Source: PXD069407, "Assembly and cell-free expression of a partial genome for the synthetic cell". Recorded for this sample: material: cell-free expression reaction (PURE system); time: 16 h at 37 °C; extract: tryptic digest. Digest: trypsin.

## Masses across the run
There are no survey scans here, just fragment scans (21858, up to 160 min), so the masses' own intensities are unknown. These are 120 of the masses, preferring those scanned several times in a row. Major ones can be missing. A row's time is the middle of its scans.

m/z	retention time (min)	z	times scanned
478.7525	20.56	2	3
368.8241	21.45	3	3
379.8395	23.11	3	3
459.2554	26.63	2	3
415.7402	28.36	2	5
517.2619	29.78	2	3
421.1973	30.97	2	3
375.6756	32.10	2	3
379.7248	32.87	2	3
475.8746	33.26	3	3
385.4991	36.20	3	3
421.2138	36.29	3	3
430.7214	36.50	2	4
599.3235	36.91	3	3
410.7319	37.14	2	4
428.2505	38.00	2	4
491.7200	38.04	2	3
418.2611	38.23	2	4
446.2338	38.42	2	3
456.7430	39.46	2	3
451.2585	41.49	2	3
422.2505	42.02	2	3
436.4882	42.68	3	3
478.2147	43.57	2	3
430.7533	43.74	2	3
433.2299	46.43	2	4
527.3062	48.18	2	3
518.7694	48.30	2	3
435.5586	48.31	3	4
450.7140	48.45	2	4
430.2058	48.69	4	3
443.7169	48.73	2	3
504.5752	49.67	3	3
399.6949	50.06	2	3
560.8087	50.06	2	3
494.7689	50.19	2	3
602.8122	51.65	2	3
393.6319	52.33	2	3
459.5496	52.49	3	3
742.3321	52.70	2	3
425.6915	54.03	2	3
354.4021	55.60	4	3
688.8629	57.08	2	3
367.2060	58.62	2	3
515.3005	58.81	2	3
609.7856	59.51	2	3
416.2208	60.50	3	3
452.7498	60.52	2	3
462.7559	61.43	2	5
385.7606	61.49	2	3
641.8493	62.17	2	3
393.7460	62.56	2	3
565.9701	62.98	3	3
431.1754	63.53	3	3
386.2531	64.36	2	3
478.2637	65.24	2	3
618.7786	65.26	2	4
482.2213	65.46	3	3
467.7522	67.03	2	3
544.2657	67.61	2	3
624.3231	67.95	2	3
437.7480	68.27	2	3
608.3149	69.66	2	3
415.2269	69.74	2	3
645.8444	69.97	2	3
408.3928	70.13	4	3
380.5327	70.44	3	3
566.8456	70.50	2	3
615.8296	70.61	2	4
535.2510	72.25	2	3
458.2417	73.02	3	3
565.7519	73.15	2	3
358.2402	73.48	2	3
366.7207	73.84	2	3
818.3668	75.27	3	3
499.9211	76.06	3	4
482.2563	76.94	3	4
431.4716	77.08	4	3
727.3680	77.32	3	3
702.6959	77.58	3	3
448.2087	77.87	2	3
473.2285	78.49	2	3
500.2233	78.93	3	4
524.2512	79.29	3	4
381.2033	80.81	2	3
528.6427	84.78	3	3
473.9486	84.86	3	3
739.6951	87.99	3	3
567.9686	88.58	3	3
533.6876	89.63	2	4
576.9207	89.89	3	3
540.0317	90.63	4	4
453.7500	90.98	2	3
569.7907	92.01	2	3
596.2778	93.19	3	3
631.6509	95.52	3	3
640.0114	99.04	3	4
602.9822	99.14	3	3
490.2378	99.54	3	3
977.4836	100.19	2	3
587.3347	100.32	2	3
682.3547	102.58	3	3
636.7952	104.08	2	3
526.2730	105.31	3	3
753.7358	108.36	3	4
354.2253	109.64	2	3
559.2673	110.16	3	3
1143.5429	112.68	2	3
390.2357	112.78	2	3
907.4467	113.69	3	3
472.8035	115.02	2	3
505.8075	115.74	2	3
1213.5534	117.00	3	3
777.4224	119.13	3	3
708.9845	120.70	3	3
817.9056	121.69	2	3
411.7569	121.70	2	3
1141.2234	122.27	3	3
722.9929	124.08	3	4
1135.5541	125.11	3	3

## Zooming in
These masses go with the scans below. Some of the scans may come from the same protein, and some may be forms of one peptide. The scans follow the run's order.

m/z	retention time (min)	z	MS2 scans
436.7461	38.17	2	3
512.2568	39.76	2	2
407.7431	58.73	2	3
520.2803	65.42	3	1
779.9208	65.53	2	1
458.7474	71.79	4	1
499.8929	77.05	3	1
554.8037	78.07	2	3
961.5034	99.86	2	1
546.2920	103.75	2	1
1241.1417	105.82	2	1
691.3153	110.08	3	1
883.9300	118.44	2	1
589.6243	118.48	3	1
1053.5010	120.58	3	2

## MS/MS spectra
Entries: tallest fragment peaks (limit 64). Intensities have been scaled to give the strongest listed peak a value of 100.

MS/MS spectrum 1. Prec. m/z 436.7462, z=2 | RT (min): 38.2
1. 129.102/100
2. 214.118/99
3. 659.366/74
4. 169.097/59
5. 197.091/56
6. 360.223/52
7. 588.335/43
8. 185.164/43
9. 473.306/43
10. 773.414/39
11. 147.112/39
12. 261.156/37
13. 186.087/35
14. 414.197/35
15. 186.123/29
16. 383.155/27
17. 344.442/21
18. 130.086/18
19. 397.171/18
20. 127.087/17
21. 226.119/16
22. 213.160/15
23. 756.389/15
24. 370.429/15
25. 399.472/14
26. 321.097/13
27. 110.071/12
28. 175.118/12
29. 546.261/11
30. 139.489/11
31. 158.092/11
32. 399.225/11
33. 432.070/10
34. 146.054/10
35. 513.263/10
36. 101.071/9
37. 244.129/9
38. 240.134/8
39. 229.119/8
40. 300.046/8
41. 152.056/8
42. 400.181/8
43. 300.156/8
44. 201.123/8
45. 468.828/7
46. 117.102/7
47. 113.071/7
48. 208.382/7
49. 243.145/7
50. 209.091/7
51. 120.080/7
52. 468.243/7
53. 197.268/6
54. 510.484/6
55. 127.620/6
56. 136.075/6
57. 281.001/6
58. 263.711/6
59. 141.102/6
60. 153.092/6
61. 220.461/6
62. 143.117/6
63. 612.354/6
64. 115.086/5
Assignments: 129.102 -> y1-H2O+; 130.086 -> y1-NH3+; 147.112 -> y1+; 158.092 -> internal NA-CO; 185.164 -> internal IV-CO; 186.087 -> internal NA; 186.123 -> a2+; 197.091 -> b2-NH3+; 201.123 -> internal DI-CO; 213.160 -> internal IV; 214.118 -> b2+; 229.119 -> internal DI; 243.145 -> y2-H2O+; 244.129 -> y2-NH3+; 261.156 -> y2+; 300.156 -> internal ADI; 360.223 -> y3+; 383.155 -> b4-NH3+; 399.225 -> internal ADIV; 400.181 -> b4+; 414.197 -> internal NADI; 473.306 -> y4+; 513.263 -> b5+; 588.335 -> y5+; 659.366 -> y6+; 756.389 -> y7-NH3+; 773.414 -> y7+
Likeliest peptide: VNADIVNK
Probability correct: 99%
From: Methionine--tRNA ligase (metG, P00959, Escherichia coli)

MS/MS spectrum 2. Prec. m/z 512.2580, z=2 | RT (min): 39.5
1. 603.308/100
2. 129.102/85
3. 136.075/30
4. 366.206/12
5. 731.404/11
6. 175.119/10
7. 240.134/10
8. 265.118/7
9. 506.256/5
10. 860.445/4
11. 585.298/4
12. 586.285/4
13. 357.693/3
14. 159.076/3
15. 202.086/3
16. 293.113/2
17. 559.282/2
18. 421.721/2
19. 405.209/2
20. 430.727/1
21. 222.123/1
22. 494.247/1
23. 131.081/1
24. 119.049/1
Assignments: 136.075 -> immonium Y; 175.119 -> y1+; 265.118 -> a2+; 293.113 -> b2+; 357.693 -> y6-NH3++; 366.206 -> y6++; 405.209 -> y3+; 421.721 -> y7-H2O++; 430.727 -> y7++; 506.256 -> y4+; 585.298 -> y5-H2O+; 586.285 -> y5-NH3+; 603.308 -> y5+; 731.404 -> y6+; 860.445 -> y7+
Likeliest peptide: YEKPTTER
Probability correct: 99%
From: Small ribosomal subunit protein bS21 (rpsU, P68681, Escherichia coli)

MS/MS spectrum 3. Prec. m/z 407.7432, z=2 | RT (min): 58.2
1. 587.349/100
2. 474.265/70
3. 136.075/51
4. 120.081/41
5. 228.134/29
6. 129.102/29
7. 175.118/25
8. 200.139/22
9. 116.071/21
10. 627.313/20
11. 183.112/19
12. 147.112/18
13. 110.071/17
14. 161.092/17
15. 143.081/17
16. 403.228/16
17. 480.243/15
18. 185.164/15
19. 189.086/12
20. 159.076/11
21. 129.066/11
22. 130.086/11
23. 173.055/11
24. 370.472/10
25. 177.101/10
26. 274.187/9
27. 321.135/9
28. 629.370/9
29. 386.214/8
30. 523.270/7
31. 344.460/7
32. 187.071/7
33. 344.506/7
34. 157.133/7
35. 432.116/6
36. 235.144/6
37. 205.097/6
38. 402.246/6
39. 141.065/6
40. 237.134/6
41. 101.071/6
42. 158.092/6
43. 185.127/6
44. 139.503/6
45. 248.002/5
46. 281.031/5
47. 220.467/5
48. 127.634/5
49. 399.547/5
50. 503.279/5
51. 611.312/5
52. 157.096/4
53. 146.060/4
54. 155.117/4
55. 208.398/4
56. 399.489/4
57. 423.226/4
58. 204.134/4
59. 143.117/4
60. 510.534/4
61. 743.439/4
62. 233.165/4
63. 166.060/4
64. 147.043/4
Assignments: 101.071 -> a2+; 129.066 -> b2+; 158.092 -> y1-NH3+; 175.118 -> y1+; 200.139 -> a3+; 228.134 -> b3+; 274.187 -> y2+; 403.228 -> y3+; 474.265 -> y4+; 587.349 -> y5+; 743.439 -> y7+
Likeliest peptide: AGVLAEVR
Probability correct: 99%
From: Small ribosomal subunit protein bS21 (rpsU, P68681, Escherichia coli)

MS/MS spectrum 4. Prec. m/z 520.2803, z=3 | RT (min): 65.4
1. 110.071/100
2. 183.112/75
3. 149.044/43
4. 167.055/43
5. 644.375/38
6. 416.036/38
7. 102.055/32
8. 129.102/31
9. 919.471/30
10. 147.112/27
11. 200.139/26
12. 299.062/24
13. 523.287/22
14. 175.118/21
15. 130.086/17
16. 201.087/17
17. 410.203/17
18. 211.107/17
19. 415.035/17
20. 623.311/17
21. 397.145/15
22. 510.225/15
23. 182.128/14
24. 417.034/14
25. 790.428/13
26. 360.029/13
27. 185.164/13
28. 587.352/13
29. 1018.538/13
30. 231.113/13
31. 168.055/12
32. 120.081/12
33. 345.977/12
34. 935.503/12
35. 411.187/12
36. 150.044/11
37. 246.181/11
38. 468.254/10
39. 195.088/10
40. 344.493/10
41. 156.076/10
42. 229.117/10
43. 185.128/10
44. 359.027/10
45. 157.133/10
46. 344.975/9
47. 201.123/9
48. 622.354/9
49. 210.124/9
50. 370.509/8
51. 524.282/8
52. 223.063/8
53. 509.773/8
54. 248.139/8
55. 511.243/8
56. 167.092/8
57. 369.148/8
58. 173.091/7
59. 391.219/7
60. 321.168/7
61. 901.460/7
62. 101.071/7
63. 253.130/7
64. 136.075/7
Assignments: 101.071 -> a1+; 102.055 -> immonium E; 129.102 -> y1-H2O+; 130.086 -> y1-NH3+; 147.112 -> y1+; 200.139 -> a2+; 210.124 -> b2-H2O+; 211.107 -> b2-NH3+; 246.181 -> y2+; 410.203 -> b4-H2O+; 411.187 -> b4-NH3+; 509.773 -> y9++; 523.287 -> b5-H2O+; 622.354 -> b6-H2O+; 790.428 -> y7+; 901.460 -> y8-H2O+; 919.471 -> y8+; 1018.538 -> y9+
Likeliest peptide: QVEALVEASKEEVK
Probability correct: 90%
From: Methionine--tRNA ligase (metG, P00959, Escherichia coli)

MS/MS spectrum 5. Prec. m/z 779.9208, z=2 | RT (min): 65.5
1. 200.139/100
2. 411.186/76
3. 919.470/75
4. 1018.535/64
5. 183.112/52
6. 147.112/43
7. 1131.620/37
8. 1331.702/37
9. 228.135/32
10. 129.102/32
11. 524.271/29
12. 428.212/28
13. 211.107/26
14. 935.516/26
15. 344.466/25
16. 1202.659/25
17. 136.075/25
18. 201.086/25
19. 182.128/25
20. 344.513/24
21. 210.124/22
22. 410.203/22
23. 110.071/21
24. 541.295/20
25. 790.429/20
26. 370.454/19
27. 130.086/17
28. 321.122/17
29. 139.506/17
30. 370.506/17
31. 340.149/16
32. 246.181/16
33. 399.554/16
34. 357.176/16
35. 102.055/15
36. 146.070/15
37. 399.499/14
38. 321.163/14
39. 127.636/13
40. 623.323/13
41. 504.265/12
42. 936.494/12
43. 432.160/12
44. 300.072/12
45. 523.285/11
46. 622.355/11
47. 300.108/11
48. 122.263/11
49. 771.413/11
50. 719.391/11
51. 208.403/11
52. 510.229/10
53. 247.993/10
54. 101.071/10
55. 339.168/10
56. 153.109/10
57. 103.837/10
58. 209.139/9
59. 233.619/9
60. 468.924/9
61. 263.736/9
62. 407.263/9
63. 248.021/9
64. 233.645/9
Same neutral mass as scan 4, in a different charge state and at about the same time. Recurring here: that scan's y1+, y2+, y7+, y8+ and y9+.
Assignments: 101.071 -> a1+; 102.055 -> immonium E; 129.102 -> y1-H2O+; 130.086 -> y1-NH3+; 147.112 -> y1+; 200.139 -> a2+; 201.086 -> internal EA; 210.124 -> b2-H2O+; 211.107 -> b2-NH3+; 228.135 -> b2+; 246.181 -> y2+; 339.168 -> b3-H2O+; 340.149 -> b3-NH3+; 357.176 -> b3+; 410.203 -> b4-H2O+; 411.186 -> b4-NH3+; 428.212 -> b4+; 504.265 -> y4+; 523.285 -> b5-H2O+; 524.271 -> b5-NH3+; 541.295 -> b5+; 622.355 -> b6-H2O+; 719.391 -> y6+; 790.429 -> y7+; 919.470 -> y8+; 1018.535 -> y9+; 1131.620 -> y10+; 1202.659 -> y11+; 1331.702 -> y12+
Likeliest peptide: QVEALVEASKEEVK
Probability correct: 99%
From: Methionine--tRNA ligase (metG, P00959, Escherichia coli)

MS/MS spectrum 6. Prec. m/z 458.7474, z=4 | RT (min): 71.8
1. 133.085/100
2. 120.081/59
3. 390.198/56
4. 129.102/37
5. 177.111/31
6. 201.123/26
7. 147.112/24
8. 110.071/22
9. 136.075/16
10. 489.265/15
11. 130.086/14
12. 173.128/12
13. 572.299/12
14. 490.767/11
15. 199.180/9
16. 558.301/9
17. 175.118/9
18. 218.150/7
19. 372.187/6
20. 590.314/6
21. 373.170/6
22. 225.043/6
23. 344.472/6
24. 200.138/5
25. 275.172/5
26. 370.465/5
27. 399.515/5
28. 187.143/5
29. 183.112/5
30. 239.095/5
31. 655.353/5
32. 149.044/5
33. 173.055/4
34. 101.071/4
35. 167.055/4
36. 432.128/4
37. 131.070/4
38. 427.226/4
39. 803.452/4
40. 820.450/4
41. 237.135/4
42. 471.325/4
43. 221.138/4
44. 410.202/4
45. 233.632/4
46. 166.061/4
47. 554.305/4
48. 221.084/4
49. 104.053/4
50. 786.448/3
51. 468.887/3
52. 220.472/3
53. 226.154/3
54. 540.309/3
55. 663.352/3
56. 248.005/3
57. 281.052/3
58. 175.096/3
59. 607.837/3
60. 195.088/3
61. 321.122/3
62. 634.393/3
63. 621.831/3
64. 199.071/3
Assignments: 110.071 -> immonium H; 120.081 -> immonium F; 129.102 -> y1-H2O+; 130.086 -> y1-NH3+; 136.075 -> immonium Y; 147.112 -> y1+; 173.055 -> internal N(+0.98)G; 195.088 -> internal HG; 200.138 -> y2-H2O+; 201.123 -> y2-NH3+; 218.150 -> y2+; 226.154 -> b2+; 237.135 -> internal VH; 275.172 -> y3+; 372.187 -> y4-H2O+; 373.170 -> y4-NH3+; 390.198 -> y4+; 410.202 -> b4-NH3+; 427.226 -> b4+; 489.265 -> y5+; 490.767 -> b9++; 540.309 -> b5+; 572.299 -> b10++; 590.314 -> y6+; 621.831 -> b11++; 663.352 -> b12-H2O++; 786.448 -> b7+
Likeliest peptide: KPSNLFVHGYVTVN(+0.98)GAK
Probability correct: 98%
From: Methionine--tRNA ligase (metG, P00959, Escherichia coli)

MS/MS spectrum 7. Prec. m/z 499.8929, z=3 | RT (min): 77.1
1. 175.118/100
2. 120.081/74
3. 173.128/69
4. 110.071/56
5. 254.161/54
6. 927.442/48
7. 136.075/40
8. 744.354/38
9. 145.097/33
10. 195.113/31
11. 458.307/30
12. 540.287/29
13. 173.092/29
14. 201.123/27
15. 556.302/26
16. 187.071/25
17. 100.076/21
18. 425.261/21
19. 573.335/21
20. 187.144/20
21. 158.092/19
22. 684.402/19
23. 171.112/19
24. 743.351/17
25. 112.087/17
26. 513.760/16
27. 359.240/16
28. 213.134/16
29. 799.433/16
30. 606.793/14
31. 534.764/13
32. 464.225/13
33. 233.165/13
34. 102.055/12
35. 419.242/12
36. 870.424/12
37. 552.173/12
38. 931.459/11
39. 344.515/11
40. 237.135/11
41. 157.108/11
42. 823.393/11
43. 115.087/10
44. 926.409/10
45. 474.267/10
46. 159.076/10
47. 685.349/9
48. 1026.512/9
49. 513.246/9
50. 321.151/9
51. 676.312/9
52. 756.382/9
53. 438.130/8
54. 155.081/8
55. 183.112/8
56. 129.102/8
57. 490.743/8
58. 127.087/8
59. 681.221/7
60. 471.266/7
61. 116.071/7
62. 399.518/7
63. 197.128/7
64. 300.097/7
Assignments: 102.055 -> immonium E; 112.087 -> immonium R-NH3; 120.081 -> b2-NH3++; 157.108 -> y1-H2O+; 158.092 -> y1-NH3+; 175.118 -> y1+; 359.240 -> y3+; 438.130 -> b3+; 458.307 -> y4+; 552.173 -> b4+; 573.335 -> y5+; 681.221 -> b5+
Likeliest peptide: VRENEPFDVALR and an iron(III) ion in place of three protons (+52.911 Da), position not fixed by the fragments
Probability correct: 90%
From: Small ribosomal subunit protein bS21 (rpsU, P68681, Escherichia coli)

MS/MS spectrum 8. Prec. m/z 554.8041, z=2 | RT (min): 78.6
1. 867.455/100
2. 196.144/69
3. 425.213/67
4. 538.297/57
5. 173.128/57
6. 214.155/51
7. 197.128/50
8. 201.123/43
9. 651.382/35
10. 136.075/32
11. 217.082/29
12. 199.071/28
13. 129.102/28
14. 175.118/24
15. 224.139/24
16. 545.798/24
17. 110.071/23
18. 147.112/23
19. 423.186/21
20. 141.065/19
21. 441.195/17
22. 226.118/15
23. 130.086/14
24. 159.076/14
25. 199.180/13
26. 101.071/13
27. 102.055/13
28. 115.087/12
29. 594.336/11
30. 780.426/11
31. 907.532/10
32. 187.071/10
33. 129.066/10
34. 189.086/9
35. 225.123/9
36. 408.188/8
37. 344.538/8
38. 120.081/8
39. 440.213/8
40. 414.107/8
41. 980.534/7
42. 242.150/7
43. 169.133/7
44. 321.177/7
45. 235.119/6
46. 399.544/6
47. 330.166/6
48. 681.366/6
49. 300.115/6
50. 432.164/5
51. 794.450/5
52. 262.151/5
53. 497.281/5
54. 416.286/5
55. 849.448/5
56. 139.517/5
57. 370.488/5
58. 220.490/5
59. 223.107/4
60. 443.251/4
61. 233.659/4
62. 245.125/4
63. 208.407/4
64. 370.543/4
Assignments: 101.071 -> a1+; 102.055 -> immonium E; 136.075 -> immonium Y; 173.128 -> internal LS-CO; 175.118 -> y1+; 189.086 -> internal SE-CO; 199.071 -> internal SE-H2O; 201.123 -> internal LS; 214.155 -> a2+; 217.082 -> internal SE; 224.139 -> b2-H2O+; 225.123 -> b2-NH3+; 242.150 -> b2+; 245.125 -> y2-NH3+; 262.151 -> y2+; 330.166 -> internal LSE; 408.188 -> y3-NH3+; 425.213 -> y3+; 440.213 -> b4-H2O+; 441.195 -> b4-NH3+; 443.251 -> internal LSEL; 538.297 -> y4+; 545.798 -> prec-H2O++; 651.382 -> y5+; 780.426 -> y6+; 849.448 -> y7-H2O+; 867.455 -> y7+; 980.534 -> y8+
Likeliest peptide: QLSELIYSR
Probability correct: 99%
From: Methionine--tRNA ligase (metG, P00959, Escherichia coli)

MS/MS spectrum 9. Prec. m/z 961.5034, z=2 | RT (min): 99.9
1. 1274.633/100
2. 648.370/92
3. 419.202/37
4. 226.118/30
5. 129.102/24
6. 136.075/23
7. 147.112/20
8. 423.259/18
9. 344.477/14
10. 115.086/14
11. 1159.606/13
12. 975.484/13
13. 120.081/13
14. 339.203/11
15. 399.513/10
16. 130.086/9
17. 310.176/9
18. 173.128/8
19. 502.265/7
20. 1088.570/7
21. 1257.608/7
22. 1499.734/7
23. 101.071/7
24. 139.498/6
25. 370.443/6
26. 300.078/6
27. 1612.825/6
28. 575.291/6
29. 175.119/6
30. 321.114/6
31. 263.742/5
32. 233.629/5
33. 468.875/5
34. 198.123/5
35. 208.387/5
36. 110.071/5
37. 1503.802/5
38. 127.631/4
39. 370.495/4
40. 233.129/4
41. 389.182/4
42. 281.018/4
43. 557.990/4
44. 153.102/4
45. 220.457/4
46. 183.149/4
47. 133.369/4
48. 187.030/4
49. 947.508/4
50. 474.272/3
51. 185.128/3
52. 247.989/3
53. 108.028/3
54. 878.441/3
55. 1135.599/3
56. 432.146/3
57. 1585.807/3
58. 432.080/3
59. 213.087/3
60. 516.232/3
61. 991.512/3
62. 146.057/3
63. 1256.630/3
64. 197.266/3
Assignments: 101.071 -> immonium Q; 120.081 -> immonium F; 129.102 -> y1-H2O+; 130.086 -> y1-NH3+; 136.075 -> immonium Y; 147.112 -> y1+; 185.128 -> internal LA; 198.123 -> internal PQ-CO; 213.087 -> internal DP; 226.118 -> internal PQ; 310.176 -> y2+; 339.203 -> internal PQL; 419.202 -> b3+; 423.259 -> y3+; 502.265 -> internal PQLY; 575.291 -> b5+; 648.370 -> y5+; 947.508 -> y8+; 975.484 -> b9+; 1088.570 -> b10+; 1159.606 -> b11+; 1256.630 -> b12-H2O+; 1257.608 -> b12-NH3+; 1274.633 -> b12+; 1499.734 -> b14+; 1503.802 -> y14+; 1612.825 -> b15+
Likeliest peptide: RFDGVLASELADPQLYK
Probability correct: 99%
From: Methionine--tRNA ligase (metG, P00959, Escherichia coli)

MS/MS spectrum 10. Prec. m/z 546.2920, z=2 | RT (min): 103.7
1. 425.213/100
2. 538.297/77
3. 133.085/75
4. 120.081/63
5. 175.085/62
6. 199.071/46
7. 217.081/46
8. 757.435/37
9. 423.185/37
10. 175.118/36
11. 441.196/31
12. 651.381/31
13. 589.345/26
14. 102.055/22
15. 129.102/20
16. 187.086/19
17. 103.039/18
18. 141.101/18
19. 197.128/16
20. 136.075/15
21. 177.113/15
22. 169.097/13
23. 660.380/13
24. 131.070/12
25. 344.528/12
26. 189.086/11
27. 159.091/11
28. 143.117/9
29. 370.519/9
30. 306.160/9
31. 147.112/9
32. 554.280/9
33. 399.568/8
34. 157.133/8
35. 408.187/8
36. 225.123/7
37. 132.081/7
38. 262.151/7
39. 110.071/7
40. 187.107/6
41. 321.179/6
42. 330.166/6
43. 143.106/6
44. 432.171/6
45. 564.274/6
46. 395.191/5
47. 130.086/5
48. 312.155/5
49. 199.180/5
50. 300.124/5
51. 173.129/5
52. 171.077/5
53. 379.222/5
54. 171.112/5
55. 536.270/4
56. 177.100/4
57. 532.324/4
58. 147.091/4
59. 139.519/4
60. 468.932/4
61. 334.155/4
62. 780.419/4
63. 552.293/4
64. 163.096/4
Relative to scan 8, the neutral mass is about 17.02 Da lighter. Recurring here: scan 8's y1+, y2+, y3+, y4+, y5+ and y6+. Shifted by that mass: that scan's b2+ to 225.123.
Assignments: 102.055 -> immonium E; 136.075 -> immonium Y; 175.118 -> y1+; 197.128 -> a2+; 225.123 -> b2+; 262.151 -> y2+; 312.155 -> b3+; 330.166 -> internal LSE; 408.187 -> y3-NH3+; 423.185 -> b4-H2O+; 425.213 -> y3+; 441.196 -> b4+; 536.270 -> b5-H2O+; 538.297 -> y4+; 554.280 -> b5+; 651.381 -> y5+; 780.419 -> y6+
Likeliest peptide: (-17.03)-QLSELIYSR
Probability correct: 99%
From: Methionine--tRNA ligase (metG, P00959, Escherichia coli)

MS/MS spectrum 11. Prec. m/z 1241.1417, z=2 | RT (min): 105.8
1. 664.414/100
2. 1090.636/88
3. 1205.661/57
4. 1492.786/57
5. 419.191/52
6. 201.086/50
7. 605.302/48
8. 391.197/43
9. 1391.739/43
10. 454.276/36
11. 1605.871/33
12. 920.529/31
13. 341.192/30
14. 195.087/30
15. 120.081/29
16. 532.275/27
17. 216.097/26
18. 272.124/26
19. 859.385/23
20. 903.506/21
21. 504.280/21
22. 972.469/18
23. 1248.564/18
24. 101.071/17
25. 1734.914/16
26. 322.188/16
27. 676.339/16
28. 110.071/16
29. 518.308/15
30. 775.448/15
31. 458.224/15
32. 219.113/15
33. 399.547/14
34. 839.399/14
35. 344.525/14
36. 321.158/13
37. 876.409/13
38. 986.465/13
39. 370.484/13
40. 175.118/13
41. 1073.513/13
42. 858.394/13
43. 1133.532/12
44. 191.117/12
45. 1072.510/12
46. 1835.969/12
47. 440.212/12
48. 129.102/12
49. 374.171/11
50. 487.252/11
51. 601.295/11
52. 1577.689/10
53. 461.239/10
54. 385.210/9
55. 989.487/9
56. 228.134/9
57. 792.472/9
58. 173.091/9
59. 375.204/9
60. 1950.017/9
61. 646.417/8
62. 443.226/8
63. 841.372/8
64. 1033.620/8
Assignments: 101.071 -> immonium Q; 110.071 -> immonium H; 120.081 -> immonium F; 129.102 -> y1-H2O+; 173.091 -> a2+; 191.117 -> internal AF-CO; 195.087 -> internal GH; 201.086 -> b2+; 216.097 -> internal NT; 219.113 -> internal AF; 228.134 -> internal LN; 272.124 -> b3+; 341.192 -> y3+; 375.204 -> internal FLN; 391.197 -> a4+; 419.191 -> b4+; 454.276 -> y4+; 458.224 -> internal LNTE; 461.239 -> internal EAFL; 504.280 -> a5+; 518.308 -> internal PLLGH; 532.275 -> b5+; 664.414 -> y6+; 775.448 -> y7-NH3+; 792.472 -> y7+; 858.394 -> b8-H2O+; 859.385 -> b8-NH3+; 876.409 -> b8+; 903.506 -> y8-NH3+; 920.529 -> y8+; 972.469 -> b9-NH3+; 989.487 -> b9+; 1033.620 -> y9+; 1073.513 -> b10-NH3+; 1090.636 -> y10+; 1205.661 -> y11+; 1391.739 -> y12+; 1492.786 -> y13+; 1605.871 -> y14+; 1734.914 -> y15+; 1835.969 -> y16+; 1950.017 -> y17+
Likeliest peptide: AEAFLNTELTWDGIQQPLLGHK
Probability correct: 99%
From: Methionine--tRNA ligase (metG, P00959, Escherichia coli)

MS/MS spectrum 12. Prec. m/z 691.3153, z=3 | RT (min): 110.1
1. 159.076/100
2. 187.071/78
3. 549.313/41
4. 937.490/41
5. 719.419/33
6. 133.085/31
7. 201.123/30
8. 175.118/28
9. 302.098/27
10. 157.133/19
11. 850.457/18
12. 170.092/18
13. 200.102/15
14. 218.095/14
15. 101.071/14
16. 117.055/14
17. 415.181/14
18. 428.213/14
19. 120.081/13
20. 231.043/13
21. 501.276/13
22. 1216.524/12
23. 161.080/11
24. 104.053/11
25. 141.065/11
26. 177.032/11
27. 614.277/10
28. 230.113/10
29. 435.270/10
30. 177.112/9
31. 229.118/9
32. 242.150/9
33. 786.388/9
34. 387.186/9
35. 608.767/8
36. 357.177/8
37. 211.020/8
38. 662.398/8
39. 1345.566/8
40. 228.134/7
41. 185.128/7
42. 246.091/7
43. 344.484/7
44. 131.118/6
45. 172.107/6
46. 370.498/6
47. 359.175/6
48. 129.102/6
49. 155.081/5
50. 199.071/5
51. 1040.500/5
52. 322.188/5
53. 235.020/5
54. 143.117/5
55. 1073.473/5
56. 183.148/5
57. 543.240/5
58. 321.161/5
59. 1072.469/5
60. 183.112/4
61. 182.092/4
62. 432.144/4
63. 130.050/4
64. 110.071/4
Assignments: 101.071 -> immonium Q; 104.053 -> immonium M; 120.081 -> immonium F; 157.133 -> internal AI-CO; 159.076 -> a2+; 172.107 -> internal QA-CO; 175.118 -> y1+; 185.128 -> internal AI; 187.071 -> b2+; 200.102 -> internal QA; 201.123 -> internal DL-CO; 228.134 -> internal IN; 229.118 -> internal DL; 242.150 -> internal LQ; 302.098 -> b3+; 322.188 -> y2+; 357.177 -> internal DLQ; 387.186 -> a4+; 415.181 -> b4+; 428.213 -> internal ADLQ; 435.270 -> y3+; 543.240 -> b5+; 549.313 -> y4+; 614.277 -> b6+; 662.398 -> y5+; 719.419 -> y6+; 850.457 -> y7+; 937.490 -> y8+; 1345.566 -> y9+
Likeliest peptide: DADLQAIC(+305.07)SMGINLFR
Probability correct: 90%
From: Methionine--tRNA ligase (metG, P00959, Escherichia coli)

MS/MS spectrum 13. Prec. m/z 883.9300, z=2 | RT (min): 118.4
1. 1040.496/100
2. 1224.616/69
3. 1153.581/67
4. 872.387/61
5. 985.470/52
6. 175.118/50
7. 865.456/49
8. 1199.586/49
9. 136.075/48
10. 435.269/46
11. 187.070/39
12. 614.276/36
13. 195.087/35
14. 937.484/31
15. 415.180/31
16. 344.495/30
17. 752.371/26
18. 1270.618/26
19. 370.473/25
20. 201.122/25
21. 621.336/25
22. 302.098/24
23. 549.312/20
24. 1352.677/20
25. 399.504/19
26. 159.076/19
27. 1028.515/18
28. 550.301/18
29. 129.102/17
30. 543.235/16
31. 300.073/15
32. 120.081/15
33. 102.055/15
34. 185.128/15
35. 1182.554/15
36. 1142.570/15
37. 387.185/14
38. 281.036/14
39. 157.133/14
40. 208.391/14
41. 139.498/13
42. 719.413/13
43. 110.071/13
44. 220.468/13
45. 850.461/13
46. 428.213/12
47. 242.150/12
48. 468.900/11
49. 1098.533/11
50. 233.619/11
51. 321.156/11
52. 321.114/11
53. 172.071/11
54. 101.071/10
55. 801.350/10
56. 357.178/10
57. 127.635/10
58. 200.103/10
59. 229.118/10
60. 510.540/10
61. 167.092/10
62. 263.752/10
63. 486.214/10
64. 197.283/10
Relative to scan 12, this peptide measures about 305.08 Da lighter. Recurring here: scan 12's b5+, b6+, y1+, y3+, y4+, y6+, y7+ and y8+. Shifted by that mass: scan 12's y9+ to 1040.496.
Assignments: 101.071 -> immonium Q; 120.081 -> immonium F; 157.133 -> internal AI-CO; 159.076 -> a2+; 175.118 -> y1+; 185.128 -> internal AI; 187.070 -> b2+; 200.103 -> internal QA; 201.122 -> internal DL-CO; 229.118 -> internal DL; 242.150 -> internal LQ; 302.098 -> b3+; 357.178 -> internal DLQ; 387.185 -> a4+; 415.180 -> b4+; 428.213 -> internal ADLQ; 435.269 -> y3+; 543.235 -> b5+; 549.312 -> y4+; 614.276 -> b6+; 719.413 -> y6+; 850.461 -> y7+; 937.484 -> y8+; 1040.496 -> y9+; 1153.581 -> y10+; 1224.616 -> y11+; 1352.677 -> y12+
Likeliest peptide: DADLQAICSMGINLFR
Probability correct: 99%
From: Methionine--tRNA ligase (metG, P00959, Escherichia coli)

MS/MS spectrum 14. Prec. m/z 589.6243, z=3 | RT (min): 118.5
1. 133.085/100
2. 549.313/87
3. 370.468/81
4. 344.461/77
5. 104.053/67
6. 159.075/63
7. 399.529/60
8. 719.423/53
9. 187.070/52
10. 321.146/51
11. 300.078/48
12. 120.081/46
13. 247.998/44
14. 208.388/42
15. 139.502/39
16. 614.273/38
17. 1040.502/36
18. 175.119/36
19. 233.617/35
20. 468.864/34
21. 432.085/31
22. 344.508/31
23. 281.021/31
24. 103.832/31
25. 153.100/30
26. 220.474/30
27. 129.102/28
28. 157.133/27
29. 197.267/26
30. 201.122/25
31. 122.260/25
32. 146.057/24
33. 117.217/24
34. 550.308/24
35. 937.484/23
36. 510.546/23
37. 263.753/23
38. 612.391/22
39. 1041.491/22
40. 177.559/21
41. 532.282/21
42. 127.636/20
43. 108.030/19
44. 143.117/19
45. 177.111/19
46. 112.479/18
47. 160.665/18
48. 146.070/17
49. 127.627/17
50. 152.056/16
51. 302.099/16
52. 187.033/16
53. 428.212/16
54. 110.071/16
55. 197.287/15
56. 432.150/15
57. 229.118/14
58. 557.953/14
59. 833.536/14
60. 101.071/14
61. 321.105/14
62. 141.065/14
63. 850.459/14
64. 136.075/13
The same neutral mass as scan 13, at another charge and at about the same time. Recurring here: that scan's b3+, b6+, y1+, y4+, y6+, y7+, y8+ and y9+.
Assignments: 101.071 -> immonium Q; 104.053 -> immonium M; 120.081 -> immonium F; 159.075 -> a2+; 175.119 -> y1+; 187.070 -> b2+; 302.099 -> b3+; 428.212 -> internal ADLQ; 532.282 -> y4-NH3+; 549.313 -> y4+; 614.273 -> b6+; 719.423 -> y6+; 850.459 -> y7+; 937.484 -> y8+; 1040.502 -> y9+
Likeliest peptide: DADLQAICSMGINLFR
Probability correct: 99%
From: Methionine--tRNA ligase (metG, P00959, Escherichia coli)

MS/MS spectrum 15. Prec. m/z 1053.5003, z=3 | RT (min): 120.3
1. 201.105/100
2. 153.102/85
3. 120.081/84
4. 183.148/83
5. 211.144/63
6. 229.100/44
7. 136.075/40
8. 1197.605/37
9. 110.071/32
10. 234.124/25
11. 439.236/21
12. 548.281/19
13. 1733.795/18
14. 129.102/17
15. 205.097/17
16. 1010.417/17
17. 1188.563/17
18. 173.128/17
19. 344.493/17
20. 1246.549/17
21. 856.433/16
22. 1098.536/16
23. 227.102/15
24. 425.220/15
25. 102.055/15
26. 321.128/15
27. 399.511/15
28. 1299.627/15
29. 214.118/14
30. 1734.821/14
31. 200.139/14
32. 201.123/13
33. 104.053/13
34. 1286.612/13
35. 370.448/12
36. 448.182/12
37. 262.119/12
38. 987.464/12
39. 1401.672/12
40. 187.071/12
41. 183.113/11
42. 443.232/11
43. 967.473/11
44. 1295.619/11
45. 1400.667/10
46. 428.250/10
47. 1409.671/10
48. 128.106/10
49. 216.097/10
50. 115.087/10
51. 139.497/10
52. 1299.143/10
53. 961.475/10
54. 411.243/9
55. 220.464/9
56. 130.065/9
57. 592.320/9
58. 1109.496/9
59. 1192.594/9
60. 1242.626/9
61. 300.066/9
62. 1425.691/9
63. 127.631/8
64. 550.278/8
Assignments: none
Likeliest peptide: unknown

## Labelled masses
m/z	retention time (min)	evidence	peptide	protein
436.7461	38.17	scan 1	VNADIVNK	metG
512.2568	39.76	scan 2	YEKPTTER	rpsU
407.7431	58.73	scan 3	AGVLAEVR	rpsU
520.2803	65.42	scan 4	QVEALVEASKEEVK	metG
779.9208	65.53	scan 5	QVEALVEASKEEVK	metG
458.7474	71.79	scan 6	KPSNLFVHGYVTVN(+0.98)GAK	metG
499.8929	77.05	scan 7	VRENEPFDVALR with an iron(III) ion in place of three protons (+52.911 Da) (unlocalised)	rpsU
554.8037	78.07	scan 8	QLSELIYSR	metG
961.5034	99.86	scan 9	RFDGVLASELADPQLYK	metG
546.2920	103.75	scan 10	(-17.03)-QLSELIYSR	metG
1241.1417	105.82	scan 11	AEAFLNTELTWDGIQQPLLGHK	metG
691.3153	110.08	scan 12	DADLQAIC(+305.07)SMGINLFR	metG
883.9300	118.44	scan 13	DADLQAICSMGINLFR	metG
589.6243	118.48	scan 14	DADLQAICSMGINLFR	metG
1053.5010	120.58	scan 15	no label	-

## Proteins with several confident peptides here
- Scans 1, 4, 5, 6, 8, 9, 10, 11, 12, 13 and 14: 7 peptides of Methionine--tRNA ligase (metG, P00959, Escherichia coli). These scans cover residues 105-113, 317-333, 382-389, 404-420, 471-486, 503-524 and 539-552 of its 677 residues.
- Scans 2, 3 and 7: 3 peptides of Small ribosomal subunit protein bS21 (rpsU, P68681, Escherichia coli). These scans cover residues 6-17, 26-33 and 38-45 of its 71 residues.